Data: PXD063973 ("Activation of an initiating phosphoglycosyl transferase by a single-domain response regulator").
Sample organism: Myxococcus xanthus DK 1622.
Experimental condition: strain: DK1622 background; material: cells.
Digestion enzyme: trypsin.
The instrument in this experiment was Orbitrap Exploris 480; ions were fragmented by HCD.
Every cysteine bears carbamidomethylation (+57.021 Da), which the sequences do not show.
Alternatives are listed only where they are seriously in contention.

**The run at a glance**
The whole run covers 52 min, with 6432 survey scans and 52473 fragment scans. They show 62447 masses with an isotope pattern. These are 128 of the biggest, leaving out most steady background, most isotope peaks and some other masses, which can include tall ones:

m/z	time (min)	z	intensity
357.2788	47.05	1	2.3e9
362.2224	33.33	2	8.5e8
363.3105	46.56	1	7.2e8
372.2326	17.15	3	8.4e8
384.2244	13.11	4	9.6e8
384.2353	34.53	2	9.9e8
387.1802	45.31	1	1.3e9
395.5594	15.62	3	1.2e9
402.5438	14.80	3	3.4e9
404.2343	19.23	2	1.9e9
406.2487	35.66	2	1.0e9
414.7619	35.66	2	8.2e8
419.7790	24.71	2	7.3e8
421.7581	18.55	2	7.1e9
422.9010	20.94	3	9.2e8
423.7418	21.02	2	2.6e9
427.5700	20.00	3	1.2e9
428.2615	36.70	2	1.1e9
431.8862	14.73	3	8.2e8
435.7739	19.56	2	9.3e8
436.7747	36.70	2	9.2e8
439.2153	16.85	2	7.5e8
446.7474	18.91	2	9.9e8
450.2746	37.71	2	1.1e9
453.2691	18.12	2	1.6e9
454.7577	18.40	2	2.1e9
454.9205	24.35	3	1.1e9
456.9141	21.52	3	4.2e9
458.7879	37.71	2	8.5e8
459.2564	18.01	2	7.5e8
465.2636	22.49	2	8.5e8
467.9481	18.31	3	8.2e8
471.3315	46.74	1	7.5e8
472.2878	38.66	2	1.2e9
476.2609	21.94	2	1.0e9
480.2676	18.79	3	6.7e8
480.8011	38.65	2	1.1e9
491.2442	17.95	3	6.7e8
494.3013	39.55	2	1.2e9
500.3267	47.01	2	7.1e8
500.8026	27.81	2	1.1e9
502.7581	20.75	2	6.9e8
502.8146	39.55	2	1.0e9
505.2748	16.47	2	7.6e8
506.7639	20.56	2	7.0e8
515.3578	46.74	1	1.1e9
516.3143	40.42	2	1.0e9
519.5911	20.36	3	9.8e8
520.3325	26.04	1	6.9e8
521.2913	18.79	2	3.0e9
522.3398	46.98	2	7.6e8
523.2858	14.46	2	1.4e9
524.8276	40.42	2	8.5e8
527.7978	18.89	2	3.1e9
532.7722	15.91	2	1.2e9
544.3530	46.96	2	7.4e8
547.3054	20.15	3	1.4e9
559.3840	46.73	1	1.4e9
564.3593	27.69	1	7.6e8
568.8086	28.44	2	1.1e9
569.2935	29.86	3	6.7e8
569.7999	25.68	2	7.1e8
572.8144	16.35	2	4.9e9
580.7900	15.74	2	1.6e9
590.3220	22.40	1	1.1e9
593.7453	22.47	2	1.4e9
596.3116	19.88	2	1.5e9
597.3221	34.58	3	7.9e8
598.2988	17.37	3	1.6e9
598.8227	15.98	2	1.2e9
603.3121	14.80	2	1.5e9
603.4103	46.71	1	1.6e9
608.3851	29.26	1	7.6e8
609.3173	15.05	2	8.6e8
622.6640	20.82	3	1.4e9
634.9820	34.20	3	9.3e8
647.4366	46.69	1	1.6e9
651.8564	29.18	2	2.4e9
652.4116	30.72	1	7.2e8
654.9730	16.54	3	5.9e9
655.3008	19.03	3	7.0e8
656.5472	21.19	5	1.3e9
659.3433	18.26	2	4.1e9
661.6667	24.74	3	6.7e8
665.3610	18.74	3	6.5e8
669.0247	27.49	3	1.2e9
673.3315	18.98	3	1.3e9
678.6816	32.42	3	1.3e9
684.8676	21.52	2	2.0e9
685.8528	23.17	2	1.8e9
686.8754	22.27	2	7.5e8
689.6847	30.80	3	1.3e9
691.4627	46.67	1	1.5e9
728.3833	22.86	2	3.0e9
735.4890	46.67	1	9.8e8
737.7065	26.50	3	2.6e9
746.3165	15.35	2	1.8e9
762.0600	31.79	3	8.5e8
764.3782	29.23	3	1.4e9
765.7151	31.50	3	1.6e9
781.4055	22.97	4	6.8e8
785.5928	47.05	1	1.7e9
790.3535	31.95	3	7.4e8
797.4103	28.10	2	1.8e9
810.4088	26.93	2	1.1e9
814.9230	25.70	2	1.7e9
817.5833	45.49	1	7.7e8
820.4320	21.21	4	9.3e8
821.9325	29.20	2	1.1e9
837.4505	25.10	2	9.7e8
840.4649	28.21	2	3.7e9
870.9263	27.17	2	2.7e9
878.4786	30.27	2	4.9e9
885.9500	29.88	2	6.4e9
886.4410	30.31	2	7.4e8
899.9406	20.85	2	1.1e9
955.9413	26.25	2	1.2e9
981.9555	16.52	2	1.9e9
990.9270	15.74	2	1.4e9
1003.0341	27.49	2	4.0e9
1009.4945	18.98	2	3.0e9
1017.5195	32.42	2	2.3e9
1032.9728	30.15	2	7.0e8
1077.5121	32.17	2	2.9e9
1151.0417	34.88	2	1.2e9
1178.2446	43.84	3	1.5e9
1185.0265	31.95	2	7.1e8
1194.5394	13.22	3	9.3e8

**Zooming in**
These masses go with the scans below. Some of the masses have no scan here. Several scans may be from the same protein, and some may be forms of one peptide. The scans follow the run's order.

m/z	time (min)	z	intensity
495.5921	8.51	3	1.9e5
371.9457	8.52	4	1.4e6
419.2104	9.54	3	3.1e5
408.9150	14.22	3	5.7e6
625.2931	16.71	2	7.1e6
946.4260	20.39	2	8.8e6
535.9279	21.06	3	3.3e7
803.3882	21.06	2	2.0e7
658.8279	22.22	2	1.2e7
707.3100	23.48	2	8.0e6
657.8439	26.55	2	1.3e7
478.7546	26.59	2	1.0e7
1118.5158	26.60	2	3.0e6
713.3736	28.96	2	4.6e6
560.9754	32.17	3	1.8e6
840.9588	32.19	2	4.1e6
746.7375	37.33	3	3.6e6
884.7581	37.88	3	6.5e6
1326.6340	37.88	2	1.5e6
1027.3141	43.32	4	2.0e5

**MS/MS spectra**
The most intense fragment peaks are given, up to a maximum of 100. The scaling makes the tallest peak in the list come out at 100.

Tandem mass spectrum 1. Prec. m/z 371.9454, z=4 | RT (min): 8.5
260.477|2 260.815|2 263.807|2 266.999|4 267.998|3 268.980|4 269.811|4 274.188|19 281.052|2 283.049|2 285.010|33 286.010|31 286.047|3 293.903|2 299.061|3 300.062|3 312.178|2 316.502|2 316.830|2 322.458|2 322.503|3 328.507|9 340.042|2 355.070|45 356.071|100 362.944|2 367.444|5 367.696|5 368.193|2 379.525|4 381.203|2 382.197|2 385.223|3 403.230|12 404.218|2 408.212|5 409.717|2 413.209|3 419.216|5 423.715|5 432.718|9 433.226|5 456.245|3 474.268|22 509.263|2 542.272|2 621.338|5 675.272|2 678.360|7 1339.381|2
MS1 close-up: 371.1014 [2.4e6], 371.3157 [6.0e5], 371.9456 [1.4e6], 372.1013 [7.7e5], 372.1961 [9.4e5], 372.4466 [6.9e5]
Interpretation: TKTHTTHGFAEVR
ID confidence: near certain
Other candidates: -
Protein: General secretion pathway protein L (MXAN_2504, Q1D9F0)
Fragment assignments: y2 274.188, y3 403.230, y4 474.268, y5 621.338, y6 678.360, y7^2 408.212, y9^2 509.263, y11^3 419.216, b7^3 269.811, b8^2 432.718, y3-H2O 385.223, b8-H2O^2 423.715, prec-H2O^4 367.444, prec-NH3^4 367.696

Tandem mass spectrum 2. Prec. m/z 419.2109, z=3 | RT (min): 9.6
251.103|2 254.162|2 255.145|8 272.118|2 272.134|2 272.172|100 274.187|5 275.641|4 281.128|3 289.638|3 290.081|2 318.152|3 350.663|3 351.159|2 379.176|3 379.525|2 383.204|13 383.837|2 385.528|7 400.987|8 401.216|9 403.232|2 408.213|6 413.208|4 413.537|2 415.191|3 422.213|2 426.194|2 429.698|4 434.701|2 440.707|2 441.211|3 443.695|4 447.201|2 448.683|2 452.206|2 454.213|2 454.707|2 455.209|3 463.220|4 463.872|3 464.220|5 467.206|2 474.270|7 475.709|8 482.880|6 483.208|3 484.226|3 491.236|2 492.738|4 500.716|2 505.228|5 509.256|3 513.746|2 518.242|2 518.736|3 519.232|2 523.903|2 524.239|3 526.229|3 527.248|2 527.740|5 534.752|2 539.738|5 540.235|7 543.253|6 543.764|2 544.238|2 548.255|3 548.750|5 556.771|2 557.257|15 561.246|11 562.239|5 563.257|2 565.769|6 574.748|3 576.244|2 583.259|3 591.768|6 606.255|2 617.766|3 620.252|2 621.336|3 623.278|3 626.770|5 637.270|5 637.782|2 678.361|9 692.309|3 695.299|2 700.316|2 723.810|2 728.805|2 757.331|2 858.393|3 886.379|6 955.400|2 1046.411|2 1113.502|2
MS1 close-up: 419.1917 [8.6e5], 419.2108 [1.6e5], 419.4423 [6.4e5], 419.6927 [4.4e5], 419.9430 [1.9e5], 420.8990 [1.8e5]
Against scan 1, this peptide measures about 229.14 Da lighter. Recurring here: scan 1's y2, y3, y4, y5, y6, y7^2 and y9^2. Moved by the same mass, divided by the ion's charge: scan 1's b8^2 to 318.152 (b6^2 here).
Interpretation: THTTHGFAEVR
ID confidence: very likely
Other candidates: -
Protein: General secretion pathway protein L (MXAN_2504, Q1D9F0)
Fragment assignments: y2 274.187, y3 403.232, y4 474.270, y5 621.336, y6 678.361, y7^2 408.213, y9^2 509.256, y10^3 385.528, b4 441.211, b5^2 289.638, b6^2 318.152, prec-H2O^3 413.208, prec-NH3^3 413.537

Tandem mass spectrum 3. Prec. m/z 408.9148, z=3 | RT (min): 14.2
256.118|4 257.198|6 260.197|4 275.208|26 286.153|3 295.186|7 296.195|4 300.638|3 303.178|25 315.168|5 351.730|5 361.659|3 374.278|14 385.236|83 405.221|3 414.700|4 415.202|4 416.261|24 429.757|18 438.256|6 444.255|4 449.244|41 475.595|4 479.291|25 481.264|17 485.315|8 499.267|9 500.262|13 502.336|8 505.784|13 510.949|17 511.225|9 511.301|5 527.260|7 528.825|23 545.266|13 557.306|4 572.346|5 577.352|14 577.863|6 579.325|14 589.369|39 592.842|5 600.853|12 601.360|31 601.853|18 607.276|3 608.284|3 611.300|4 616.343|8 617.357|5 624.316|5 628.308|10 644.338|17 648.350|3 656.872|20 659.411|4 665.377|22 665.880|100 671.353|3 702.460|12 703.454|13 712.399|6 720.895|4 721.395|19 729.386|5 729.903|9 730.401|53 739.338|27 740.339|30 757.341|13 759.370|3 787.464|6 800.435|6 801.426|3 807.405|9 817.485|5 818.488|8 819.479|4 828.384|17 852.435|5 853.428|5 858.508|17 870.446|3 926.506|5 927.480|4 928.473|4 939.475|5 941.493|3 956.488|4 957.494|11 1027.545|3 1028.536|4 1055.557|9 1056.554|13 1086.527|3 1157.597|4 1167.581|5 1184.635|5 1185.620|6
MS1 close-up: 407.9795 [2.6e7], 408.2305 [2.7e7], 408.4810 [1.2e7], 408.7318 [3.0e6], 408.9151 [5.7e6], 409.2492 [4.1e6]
Interpretation: APVVAQDKGVLK
ID confidence: near certain
Other candidates: -
Protein: Lipoprotein (MXAN_1342, Q1DCM4)
Fragment assignments: y2 260.197, y6 659.411, y7 787.464, y8 858.508, y8^2 429.757, y9^2 479.291, y10^2 528.825, y11^2 577.352, y7-H2O^2 385.236
Probably co-isolated: ERATSVYLAGR (3+), giving b2 286.153, y3 303.178, y4 416.261, b5 545.266, y5 579.325, b6 644.338, b7 807.405

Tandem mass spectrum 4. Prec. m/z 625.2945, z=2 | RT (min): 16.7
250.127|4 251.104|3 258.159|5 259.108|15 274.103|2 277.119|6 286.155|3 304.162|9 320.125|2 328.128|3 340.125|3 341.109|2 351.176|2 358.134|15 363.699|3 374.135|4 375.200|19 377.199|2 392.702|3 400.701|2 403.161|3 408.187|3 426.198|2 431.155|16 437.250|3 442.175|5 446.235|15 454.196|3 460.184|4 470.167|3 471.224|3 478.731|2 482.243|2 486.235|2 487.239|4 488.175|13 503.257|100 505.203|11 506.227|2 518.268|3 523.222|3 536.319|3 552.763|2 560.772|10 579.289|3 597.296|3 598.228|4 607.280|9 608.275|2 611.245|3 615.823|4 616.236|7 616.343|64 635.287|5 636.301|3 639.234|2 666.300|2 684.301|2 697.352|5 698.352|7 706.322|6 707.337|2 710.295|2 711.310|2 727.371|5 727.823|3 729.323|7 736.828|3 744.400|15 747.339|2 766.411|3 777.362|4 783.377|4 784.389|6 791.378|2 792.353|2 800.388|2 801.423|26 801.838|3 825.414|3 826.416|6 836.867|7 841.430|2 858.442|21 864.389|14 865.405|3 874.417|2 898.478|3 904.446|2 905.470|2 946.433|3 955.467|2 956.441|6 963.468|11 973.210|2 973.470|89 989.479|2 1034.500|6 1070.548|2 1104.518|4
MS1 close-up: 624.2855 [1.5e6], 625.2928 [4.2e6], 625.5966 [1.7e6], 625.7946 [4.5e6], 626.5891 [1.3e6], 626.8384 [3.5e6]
Interpretation: EFN[Deamidated]GGQLGAAER
ID confidence: near certain
Other candidates: -
Protein: Lipoprotein (MXAN_1342, Q1DCM4)
Fragment assignments: y2 304.162, y3 375.200, y4 446.235, y5 503.257, y6 616.343, y7 744.400, y8 801.423, y9 858.442, y10 973.470, y10^2 487.239, y11^2 560.772, b2 277.119, b7 747.339, b10 946.433, y2-H2O 286.155, y5-NH3 486.235, y7-NH3 727.371, y7-H2O^2 363.699, y8-NH3 784.389, y8-NH3^2 392.702, y10-H2O 955.467, y10-NH3 956.441, y10-NH3^2 478.731, b2-H2O 259.108, b3-H2O 374.135, b4-H2O 431.155, b5-H2O 488.175, b6-H2O 616.236, b7-H2O 729.323, int. FN[Deamidated]G 320.125, int. N[Deamidated]GGQ 358.134

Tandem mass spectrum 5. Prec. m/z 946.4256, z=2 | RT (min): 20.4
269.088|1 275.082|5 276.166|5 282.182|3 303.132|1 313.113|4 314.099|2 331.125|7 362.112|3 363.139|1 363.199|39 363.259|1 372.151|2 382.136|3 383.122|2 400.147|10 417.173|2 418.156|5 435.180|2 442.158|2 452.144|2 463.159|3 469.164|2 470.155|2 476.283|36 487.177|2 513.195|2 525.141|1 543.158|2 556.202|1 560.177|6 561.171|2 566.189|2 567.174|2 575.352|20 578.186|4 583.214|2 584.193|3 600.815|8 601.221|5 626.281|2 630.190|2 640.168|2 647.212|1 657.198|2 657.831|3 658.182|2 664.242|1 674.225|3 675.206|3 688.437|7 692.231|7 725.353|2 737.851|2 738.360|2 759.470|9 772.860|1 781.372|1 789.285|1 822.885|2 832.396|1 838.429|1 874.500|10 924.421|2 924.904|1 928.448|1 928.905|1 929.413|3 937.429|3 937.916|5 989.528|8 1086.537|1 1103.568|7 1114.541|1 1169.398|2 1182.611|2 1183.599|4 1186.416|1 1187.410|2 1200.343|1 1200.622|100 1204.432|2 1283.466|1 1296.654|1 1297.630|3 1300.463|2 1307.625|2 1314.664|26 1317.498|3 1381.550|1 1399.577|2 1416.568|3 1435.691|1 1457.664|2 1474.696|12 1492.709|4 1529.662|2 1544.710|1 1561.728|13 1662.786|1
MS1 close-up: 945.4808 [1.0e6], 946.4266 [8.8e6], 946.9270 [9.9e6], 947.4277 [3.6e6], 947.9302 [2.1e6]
Interpretation: NDTSCNPNDDALVISTR
ID confidence: near certain
Other candidates: -
Protein: Lipoprotein (MXAN_1342, Q1DCM4)
Fragment assignments: y2 276.166, y3 363.199, y4 476.283, y5 575.352, y6 688.437, y7 759.470, y8 874.500, y9 989.528, y10 1103.568, y11 1200.622, y11^2 600.815, y12 1314.664, y12^2 657.831, y13 1474.696, y13^2 737.851, y14 1561.728, y14^2 781.372, y15 1662.786, b3 331.125, b4 418.156, b5 578.186, b6 692.231, b7 789.285, b12 1317.498, b13 1416.568, b14 1529.662, y10-NH3 1086.537, y11-H2O 1182.611, y11-NH3 1183.599, y12-H2O 1296.654, y12-NH3 1297.630, y13-NH3 1457.664, y14-NH3 1544.710, y14-NH3^2 772.860, y15-H2O^2 822.885, b3-H2O 313.113, b3-NH3 314.099, b4-H2O 400.147, b5-H2O 560.177, b6-H2O 674.225, b6-NH3 675.206, b11-H2O 1186.416, b12-NH3 1300.463, a3 303.132, prec-H2O^2 937.429, prec-NH3^2 937.916, int. CN 275.082, int. SCN 362.112, int. PNDD 442.158, int. TSCN 463.159, int. PNDDA 513.195, int. PNDDAL 626.281

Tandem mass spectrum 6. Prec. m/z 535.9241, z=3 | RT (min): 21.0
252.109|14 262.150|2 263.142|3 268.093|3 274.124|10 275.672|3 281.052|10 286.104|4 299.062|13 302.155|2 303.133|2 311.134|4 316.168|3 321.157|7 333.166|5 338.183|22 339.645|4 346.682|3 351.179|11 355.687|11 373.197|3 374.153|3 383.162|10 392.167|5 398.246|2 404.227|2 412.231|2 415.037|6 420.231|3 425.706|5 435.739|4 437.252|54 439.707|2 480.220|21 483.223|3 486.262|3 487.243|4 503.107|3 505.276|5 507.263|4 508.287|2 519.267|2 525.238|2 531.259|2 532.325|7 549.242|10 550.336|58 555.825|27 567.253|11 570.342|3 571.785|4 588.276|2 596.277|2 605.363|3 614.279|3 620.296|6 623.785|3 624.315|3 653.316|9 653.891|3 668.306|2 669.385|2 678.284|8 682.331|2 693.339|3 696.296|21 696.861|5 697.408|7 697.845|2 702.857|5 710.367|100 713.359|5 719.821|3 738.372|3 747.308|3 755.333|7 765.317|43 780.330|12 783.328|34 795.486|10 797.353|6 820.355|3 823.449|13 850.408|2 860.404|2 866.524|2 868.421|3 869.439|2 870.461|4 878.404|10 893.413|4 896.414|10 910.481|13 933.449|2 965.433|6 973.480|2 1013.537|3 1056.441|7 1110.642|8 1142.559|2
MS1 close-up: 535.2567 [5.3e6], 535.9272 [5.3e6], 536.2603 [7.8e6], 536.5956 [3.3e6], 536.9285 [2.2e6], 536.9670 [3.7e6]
Interpretation: EAQVDAVLCDTTQR
ID confidence: very likely
Other candidates: -
Protein: General secretion pathway protein L (MXAN_2504, Q1D9F0)
Fragment assignments: y3 404.227, y4 505.276, y5 620.296, y6 780.330, y7 893.413, b6 614.279, b7 713.359, b3-H2O 311.134, b5-H2O 525.238, b6-H2O 596.277

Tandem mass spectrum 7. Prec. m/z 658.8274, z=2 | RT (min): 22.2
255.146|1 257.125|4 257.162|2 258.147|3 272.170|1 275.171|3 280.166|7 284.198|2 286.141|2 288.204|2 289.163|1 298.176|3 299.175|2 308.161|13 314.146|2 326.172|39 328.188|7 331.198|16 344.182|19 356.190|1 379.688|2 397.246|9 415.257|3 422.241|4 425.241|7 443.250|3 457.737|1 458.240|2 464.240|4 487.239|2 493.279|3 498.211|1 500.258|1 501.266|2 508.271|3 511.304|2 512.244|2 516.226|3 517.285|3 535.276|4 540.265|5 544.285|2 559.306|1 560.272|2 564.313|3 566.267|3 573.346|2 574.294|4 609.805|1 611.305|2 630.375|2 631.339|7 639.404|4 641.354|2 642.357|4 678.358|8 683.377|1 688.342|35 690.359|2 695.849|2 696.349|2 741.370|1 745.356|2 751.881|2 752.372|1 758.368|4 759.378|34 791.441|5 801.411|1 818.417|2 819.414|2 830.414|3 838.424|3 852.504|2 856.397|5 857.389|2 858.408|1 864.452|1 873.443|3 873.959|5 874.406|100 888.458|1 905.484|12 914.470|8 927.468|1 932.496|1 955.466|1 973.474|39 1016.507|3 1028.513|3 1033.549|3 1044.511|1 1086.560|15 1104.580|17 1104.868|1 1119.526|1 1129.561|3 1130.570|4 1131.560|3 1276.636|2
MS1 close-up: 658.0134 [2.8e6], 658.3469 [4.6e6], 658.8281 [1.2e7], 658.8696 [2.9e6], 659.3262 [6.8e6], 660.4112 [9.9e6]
Interpretation: ETLVDAGGGWSPK
ID confidence: near certain
Other candidates: -
Protein: Lipoprotein (MXAN_1342, Q1DCM4)
Fragment assignments: y3 331.198, y5 574.294, y7 688.342, y8 759.378, y9 874.406, y10 973.474, y10^2 487.239, y11 1086.560, b3 344.182, b4 443.250, y8-H2O 741.370, y9-H2O 856.397, y10-H2O 955.466, b3-H2O 326.172, b4-H2O 425.241, b5-H2O 540.265, b6-H2O 611.305, a4 415.257, int. VDA 286.141, int. LVD 328.188
Probably co-isolated: LVAQNLNAAFQK (2+), giving y2 275.171, b3 284.198, y3 422.241, y4 493.279, y5 564.313, y6 678.358, y7 791.441, y8 905.484, y9 1033.549, y10 1104.580

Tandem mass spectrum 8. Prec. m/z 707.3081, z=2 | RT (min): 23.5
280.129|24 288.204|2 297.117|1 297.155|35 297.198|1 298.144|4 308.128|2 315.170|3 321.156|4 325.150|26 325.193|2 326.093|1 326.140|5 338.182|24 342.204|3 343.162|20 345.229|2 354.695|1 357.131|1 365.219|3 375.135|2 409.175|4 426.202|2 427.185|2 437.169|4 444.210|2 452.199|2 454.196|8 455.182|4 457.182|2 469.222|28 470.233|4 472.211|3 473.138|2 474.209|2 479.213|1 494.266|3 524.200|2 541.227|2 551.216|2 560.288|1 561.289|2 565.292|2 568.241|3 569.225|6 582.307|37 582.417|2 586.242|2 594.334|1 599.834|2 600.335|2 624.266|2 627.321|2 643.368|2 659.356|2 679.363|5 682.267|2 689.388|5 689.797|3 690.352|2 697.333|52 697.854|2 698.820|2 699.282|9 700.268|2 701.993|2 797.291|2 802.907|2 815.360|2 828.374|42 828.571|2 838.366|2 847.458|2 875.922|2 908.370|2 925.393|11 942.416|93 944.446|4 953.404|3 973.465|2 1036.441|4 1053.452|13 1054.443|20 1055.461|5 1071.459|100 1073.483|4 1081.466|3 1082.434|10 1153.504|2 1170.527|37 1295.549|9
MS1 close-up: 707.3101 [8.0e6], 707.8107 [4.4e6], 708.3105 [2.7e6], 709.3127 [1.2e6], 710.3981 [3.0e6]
Interpretation: ENVENMDLMYR
ID confidence: near certain
Other candidates: -
Protein: Lipoprotein (MXAN_1342, Q1DCM4)
Fragment assignments: y2 338.182, y3 469.222, y4 582.307, y5 697.333, y6 828.374, y7 942.416, y8 1071.459, y9 1170.527, b3 343.162, b5 586.242, y2-NH3 321.156, y3-NH3 452.199, y7-NH3 925.393, y8-H2O 1053.452, y9-NH3 1153.504, b3-H2O 325.150, b4-H2O 454.196, b5-H2O 568.241, b5-NH3 569.225, b6-H2O 699.282, a3 315.170, int. ENM 375.135

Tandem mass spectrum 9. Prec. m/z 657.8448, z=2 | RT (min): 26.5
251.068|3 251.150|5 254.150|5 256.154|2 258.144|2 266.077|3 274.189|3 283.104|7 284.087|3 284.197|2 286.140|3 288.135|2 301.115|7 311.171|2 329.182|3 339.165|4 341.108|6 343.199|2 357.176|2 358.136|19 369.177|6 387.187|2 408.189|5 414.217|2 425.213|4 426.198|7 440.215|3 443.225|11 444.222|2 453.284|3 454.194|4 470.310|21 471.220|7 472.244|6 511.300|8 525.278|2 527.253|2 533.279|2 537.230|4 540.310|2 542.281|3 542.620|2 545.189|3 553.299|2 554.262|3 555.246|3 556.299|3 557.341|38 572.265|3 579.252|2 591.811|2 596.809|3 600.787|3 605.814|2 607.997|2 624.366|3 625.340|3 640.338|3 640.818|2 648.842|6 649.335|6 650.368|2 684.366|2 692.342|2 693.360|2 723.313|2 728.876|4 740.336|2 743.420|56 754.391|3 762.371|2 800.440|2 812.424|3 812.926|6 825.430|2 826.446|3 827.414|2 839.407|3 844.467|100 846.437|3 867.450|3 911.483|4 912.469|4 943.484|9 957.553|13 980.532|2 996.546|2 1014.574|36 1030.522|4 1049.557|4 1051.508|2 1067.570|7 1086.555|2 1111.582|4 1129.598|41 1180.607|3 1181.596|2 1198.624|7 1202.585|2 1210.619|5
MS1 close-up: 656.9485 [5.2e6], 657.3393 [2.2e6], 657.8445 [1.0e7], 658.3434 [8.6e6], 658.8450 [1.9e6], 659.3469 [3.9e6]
Interpretation: NADGLTWSPVVR
ID confidence: near certain
Other candidates: -
Protein: Lipoprotein (MXAN_1342, Q1DCM4)
Fragment assignments: y2 274.189, y4 470.310, y5 557.341, y6 743.420, y7 844.467, y8 957.553, y9 1014.574, y10 1129.598, b3 301.115, b4 358.136, b5 471.220, b6 572.265, y4-NH3 453.284, y5-NH3 540.310, y10-H2O 1111.582, y10-H2O^2 556.299, b3-H2O 283.104, b3-NH3 284.087, b4-NH3 341.108, b5-NH3 454.194, b6-H2O 554.262, b6-NH3 555.246, b7-H2O 740.336, a5 443.225, prec-H2O^2 648.842, prec-NH3^2 649.335, int. DGL 286.140, int. TW 288.135, int. ADGL 357.176, int. DGLT 387.187

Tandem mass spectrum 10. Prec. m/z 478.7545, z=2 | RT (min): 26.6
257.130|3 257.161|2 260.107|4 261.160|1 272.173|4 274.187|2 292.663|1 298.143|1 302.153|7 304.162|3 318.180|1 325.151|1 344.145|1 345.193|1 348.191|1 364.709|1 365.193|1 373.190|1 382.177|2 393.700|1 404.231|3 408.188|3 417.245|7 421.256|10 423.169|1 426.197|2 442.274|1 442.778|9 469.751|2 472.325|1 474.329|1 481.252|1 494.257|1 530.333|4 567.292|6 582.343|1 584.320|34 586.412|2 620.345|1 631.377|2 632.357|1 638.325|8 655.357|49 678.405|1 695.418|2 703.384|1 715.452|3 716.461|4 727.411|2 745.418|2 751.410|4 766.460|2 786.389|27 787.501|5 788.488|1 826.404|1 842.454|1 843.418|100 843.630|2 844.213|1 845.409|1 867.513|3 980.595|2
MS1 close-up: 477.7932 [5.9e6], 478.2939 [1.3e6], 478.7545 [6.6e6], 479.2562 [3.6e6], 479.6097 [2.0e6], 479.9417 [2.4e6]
Interpretation: IGMAYFVR
ID confidence: near certain
Other candidates: -
Protein: Lipoprotein (MXAN_1342, Q1DCM4)
Fragment assignments: y2 274.187, y3 421.256, y4 584.320, y4^2 292.663, y5 655.357, y6 786.389, y6^2 393.700, y7 843.418, b3 302.153, b4 373.190, y2-NH3 257.161, y3-NH3 404.231, y4-NH3 567.292, y5-NH3 638.325, a4 345.193, prec-H2O^2 469.751, int. GMA 260.107, int. AYF 382.177, int. GMAY 423.169

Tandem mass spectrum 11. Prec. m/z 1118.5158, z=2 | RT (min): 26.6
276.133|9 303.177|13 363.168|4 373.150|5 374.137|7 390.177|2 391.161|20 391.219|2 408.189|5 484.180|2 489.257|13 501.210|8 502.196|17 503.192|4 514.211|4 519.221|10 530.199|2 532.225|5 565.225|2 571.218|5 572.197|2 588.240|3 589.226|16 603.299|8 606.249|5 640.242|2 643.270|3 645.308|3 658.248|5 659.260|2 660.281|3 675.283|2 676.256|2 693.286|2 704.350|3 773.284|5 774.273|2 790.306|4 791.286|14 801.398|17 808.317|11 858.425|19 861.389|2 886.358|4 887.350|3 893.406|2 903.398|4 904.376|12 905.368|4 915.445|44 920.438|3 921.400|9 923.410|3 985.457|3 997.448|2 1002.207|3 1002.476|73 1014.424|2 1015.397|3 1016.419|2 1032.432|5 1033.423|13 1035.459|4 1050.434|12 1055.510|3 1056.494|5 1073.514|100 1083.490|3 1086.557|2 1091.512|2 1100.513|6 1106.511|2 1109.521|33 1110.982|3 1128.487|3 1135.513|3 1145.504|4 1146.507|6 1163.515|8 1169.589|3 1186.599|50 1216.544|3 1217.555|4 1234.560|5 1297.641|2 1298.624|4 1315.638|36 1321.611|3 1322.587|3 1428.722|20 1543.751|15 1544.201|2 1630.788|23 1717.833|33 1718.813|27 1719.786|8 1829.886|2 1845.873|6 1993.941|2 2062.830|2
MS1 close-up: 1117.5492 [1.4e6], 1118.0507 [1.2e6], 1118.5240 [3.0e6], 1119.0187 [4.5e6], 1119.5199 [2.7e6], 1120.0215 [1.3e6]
Interpretation: QDFQSSDLEIASGGPTNWQR
ID confidence: near certain
Other candidates: -
Protein: Lipoprotein (MXAN_1342, Q1DCM4)
Fragment assignments: y2 303.177, y3 489.257, y4 603.299, y5 704.350, y6 801.398, y7 858.425, y8 915.445, y9 1002.476, y10 1073.514, y11 1186.599, y12 1315.638, y13 1428.722, y14 1543.751, y15 1630.788, y16 1717.833, y17 1845.873, b3 391.161, b4 519.221, b5 606.249, b6 693.286, b7 808.317, b8 921.400, b9 1050.434, b10 1163.515, b11 1234.560, y9-NH3 985.457, y10-H2O 1055.510, y10-NH3 1056.494, y12-H2O 1297.641, y12-NH3 1298.624, b3-H2O 373.150, b3-NH3 374.137, b4-H2O 501.210, b4-NH3 502.196, b5-H2O 588.240, b5-NH3 589.226, b6-H2O 675.283, b6-NH3 676.256, b7-H2O 790.306, b7-NH3 791.286, b8-H2O 903.398, b8-NH3 904.376, b9-H2O 1032.432, b9-NH3 1033.423, b10-H2O 1145.504, b10-NH3 1146.507, b11-H2O 1216.544, a3 363.168, a8 893.406, prec-H2O^2 1109.521, int. FQ 276.133

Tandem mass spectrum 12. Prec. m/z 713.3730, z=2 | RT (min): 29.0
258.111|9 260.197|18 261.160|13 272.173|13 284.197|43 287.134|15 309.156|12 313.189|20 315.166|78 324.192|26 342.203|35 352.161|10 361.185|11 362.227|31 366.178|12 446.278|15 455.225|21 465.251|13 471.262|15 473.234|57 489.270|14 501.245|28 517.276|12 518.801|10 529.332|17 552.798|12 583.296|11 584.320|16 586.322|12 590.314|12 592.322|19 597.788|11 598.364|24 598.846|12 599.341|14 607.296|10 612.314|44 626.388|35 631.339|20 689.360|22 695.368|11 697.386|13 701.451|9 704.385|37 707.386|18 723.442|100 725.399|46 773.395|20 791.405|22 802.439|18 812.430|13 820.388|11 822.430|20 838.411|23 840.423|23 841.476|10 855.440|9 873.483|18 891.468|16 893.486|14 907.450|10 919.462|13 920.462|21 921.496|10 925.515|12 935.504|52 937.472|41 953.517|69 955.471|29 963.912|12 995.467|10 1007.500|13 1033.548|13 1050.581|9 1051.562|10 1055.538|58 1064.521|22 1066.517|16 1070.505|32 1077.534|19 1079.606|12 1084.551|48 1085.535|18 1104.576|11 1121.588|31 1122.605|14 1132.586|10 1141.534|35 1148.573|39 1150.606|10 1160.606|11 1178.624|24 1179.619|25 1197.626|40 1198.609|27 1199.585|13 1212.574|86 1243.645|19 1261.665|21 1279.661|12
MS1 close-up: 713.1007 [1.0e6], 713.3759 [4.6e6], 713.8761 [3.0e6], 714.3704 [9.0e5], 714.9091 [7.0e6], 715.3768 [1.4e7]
Interpretation: EVLFVDHLPAGTAG
ID confidence: near certain
Other candidates: -
Protein: DUF4230 domain-containing protein (MXAN_6327, Q1CYS1)
Fragment assignments: y6 473.234, y7 586.322, y9 838.411, y10 937.472, y11 1084.551, y12 1197.626, b3 342.203, b4 489.270, b7 840.423, b8 953.517, b9 1050.581, b10 1121.588, b11 1178.624, b12 1279.661, y4-H2O 287.134, y6-H2O 455.225, y9-H2O 820.388, y10-H2O 919.462, y11-H2O 1066.517, y12-H2O 1179.619, y12-H2O^2 590.314, b3-H2O 324.192, b4-H2O 471.262, b7-H2O 822.430, b8-H2O 935.504, b11-H2O 1160.606, b12-H2O 1261.665, b12-H2O^2 631.339, a7 812.430, a8 925.515, int. VDH 352.161, int. DHL 366.178
Probably co-isolated: LAQPTWCECYANFKEQVPPPLTAK (4+), giving b3 313.189, y5 529.332, y6 626.388, y7 723.442, y10 1079.606

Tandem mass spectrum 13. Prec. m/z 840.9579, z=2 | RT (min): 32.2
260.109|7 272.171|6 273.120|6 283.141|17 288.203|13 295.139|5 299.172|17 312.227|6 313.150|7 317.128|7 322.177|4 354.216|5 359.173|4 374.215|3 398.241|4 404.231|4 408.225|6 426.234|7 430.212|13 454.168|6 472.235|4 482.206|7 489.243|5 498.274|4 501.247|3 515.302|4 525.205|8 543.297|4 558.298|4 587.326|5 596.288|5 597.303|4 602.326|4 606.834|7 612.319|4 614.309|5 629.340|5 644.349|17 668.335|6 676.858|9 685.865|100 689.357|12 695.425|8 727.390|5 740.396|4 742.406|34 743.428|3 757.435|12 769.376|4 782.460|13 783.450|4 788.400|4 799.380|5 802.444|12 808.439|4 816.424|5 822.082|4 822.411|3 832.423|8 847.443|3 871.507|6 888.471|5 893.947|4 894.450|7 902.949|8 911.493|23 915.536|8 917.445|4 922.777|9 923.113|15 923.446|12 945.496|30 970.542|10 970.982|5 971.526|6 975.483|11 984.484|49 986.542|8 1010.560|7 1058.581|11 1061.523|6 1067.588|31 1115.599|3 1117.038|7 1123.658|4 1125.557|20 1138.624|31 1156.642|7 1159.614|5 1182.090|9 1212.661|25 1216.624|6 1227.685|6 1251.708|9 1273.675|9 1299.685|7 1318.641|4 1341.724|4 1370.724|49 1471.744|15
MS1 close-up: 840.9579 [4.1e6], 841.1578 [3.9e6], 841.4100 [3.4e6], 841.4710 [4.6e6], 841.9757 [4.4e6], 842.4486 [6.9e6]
Interpretation: ALNMLAGVESPAAALPR
ID confidence: near certain
Other candidates: -
Protein: General secretion pathway protein L (MXAN_2504, Q1D9F0)
Fragment assignments: y2 272.171, y7 695.425, y8 782.460, y9 911.493, y10 1010.560, y11 1067.588, y12 1138.624, y13 1251.708, b3 299.172, b4 430.212, b5 543.297, b6-NH3 597.303, a5 515.302

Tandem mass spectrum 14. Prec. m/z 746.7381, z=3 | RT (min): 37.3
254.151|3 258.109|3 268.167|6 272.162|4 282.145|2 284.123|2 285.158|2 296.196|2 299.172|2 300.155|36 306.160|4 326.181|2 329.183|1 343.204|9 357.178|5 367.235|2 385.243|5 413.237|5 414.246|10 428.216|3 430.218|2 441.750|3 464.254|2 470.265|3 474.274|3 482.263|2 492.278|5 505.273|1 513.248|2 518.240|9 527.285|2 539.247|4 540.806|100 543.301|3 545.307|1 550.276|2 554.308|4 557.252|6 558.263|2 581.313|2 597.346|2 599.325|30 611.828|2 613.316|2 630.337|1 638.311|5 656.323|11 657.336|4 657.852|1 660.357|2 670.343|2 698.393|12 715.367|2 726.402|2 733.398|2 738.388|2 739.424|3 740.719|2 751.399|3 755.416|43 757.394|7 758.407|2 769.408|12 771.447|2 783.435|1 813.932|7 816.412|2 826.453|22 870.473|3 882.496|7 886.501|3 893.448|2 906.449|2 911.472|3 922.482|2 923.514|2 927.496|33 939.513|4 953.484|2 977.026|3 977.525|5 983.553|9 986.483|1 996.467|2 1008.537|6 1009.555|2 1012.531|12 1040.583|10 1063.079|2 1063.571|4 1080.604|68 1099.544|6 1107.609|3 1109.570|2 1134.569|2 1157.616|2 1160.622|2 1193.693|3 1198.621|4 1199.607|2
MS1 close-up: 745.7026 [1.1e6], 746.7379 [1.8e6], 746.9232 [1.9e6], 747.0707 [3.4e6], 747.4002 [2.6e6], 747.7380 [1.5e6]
Interpretation: LTAVNLLAEVTGRVPDDMPVK
ID confidence: very likely
Other candidates: -
Protein: General secretion pathway protein L (MXAN_2504, Q1D9F0)
Fragment assignments: y4 474.274, y12^2 657.336, y14^2 757.394, y15^2 813.932, y16^2 870.473, y17^2 927.496, y18^2 977.026, y19^2 1012.531, y20^2 1063.079, b4 385.243, b3-H2O 268.167, b4-H2O 367.235, b5-NH3 482.263, y18^2 isotope 977.525
Probably co-isolated: ADLLPPDEVAALLR (2+), giving b3 300.155, b4 413.237, y8 886.501, y9 983.553, y10 1080.604, y11 1193.693

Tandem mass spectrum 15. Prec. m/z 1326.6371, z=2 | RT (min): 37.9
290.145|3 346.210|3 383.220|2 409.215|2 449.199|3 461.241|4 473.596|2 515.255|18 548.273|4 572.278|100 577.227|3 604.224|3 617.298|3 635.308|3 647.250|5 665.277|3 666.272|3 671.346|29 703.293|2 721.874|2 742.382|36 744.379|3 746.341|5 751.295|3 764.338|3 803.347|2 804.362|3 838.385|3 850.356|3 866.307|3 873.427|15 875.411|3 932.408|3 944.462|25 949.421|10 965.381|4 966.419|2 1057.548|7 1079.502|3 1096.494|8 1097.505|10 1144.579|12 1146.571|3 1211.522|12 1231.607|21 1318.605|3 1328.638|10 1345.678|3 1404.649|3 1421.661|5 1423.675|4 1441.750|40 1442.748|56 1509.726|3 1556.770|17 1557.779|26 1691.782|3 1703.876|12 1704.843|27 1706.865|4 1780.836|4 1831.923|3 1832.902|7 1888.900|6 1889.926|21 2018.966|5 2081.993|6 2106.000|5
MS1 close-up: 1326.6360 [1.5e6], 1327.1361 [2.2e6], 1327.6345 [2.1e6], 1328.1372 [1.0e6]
Interpretation: FVVDSSEGQFDPISSIAMAVGPQDR
ID confidence: near certain
Other candidates: -
Protein: Lipoprotein (MXAN_1342, Q1DCM4)
Fragment assignments: y2 290.145, y4 515.255, y5 572.278, y6 671.346, y7 742.382, y8 873.427, y9 944.462, y10 1057.548, y11 1144.579, y12 1231.607, y14 1441.750, y15 1556.770, y17 1831.923, y18 1888.900, b3 346.210, b4 461.241, b5 548.273, b6 635.308, b7 764.338, b9 949.421, b10 1096.494, b11 1211.522, b13 1421.661, b6-H2O 617.298, b7-H2O 746.341, b8-H2O 803.347, b9-NH3 932.408, b13-NH3 1404.649, b16-NH3 1691.782, b10 isotope 1097.505, y14 isotope 1442.748, y15 isotope 1557.779

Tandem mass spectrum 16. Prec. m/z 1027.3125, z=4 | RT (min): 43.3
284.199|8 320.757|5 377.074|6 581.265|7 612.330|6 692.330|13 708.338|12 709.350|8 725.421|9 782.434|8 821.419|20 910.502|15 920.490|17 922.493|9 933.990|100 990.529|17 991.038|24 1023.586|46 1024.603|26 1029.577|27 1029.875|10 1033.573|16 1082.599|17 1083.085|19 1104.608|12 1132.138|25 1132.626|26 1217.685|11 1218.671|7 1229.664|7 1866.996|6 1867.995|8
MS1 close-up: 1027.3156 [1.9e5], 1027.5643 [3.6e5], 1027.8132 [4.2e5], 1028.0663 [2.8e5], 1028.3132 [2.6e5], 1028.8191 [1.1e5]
Interpretation: AAVQELLGQLPPGNVDQIVIALPGPALTTHSLSLPFSDAR
ID confidence: very likely
Other candidates: -
Protein: General secretion pathway protein L (MXAN_2504, Q1D9F0)
Fragment assignments: y6 692.330, y18 1866.996, y18^2 933.990, y19^2 990.529, y21^2 1082.599, y22^2 1132.138, b6 612.330, b7 725.421, b8 782.434, b9 910.502, b10 1023.586, b12 1217.685, int. LLG 284.199, y19^2 isotope 991.038, y18 isotope 1867.995

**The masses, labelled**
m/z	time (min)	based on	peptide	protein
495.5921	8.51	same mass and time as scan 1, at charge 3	TKTHTTHGFAEVR	General secretion pathway protein L (Q1D9F0)
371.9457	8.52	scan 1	TKTHTTHGFAEVR	General secretion pathway protein L (Q1D9F0)
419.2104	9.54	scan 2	THTTHGFAEVR	General secretion pathway protein L (Q1D9F0)
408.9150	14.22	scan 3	APVVAQDKGVLK	Lipoprotein (Q1DCM4)
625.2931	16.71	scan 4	EFN[Deamidated]GGQLGAAER	Lipoprotein (Q1DCM4)
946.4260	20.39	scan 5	NDTSCNPNDDALVISTR	Lipoprotein (Q1DCM4)
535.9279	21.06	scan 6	EAQVDAVLCDTTQR	General secretion pathway protein L (Q1D9F0)
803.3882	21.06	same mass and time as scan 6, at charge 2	EAQVDAVLCDTTQR	General secretion pathway protein L (Q1D9F0)
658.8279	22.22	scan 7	ETLVDAGGGWSPK	Lipoprotein (Q1DCM4)
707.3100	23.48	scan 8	ENVENMDLMYR	Lipoprotein (Q1DCM4)
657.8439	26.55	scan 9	NADGLTWSPVVR	Lipoprotein (Q1DCM4)
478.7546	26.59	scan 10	IGMAYFVR	Lipoprotein (Q1DCM4)
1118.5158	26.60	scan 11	QDFQSSDLEIASGGPTNWQR	Lipoprotein (Q1DCM4)
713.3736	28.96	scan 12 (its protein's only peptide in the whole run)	EVLFVDHLPAGTAG	DUF4230 domain-containing protein (Q1CYS1) (rests on one peptide)
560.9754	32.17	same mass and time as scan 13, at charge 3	ALNMLAGVESPAAALPR	General secretion pathway protein L (Q1D9F0)
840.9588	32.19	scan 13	ALNMLAGVESPAAALPR	General secretion pathway protein L (Q1D9F0)
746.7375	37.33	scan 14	LTAVNLLAEVTGRVPDDMPVK	General secretion pathway protein L (Q1D9F0)
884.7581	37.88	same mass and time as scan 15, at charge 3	FVVDSSEGQFDPISSIAMAVGPQDR	Lipoprotein (Q1DCM4)
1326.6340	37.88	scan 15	FVVDSSEGQFDPISSIAMAVGPQDR	Lipoprotein (Q1DCM4)
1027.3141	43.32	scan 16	AAVQELLGQLPPGNVDQIVIALPGPALTTHSLSLPFSDAR	General secretion pathway protein L (Q1D9F0)

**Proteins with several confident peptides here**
- Scans 1, 2, 6, 13, 14 and 16: 6 peptides of General secretion pathway protein L (MXAN_2504, Q1D9F0). These scans cover residues 23-35, 48-87, 400-413 and 425-462 of its 533 residues.
- Scans 3, 4, 5, 7, 8, 9, 10, 11 and 15: 9 peptides of Lipoprotein (MXAN_1342, Q1DCM4). These scans cover residues 44-76, 82-104, 209-228, 278-289, 382-398, 405-417 and 432-443 of its 448 residues.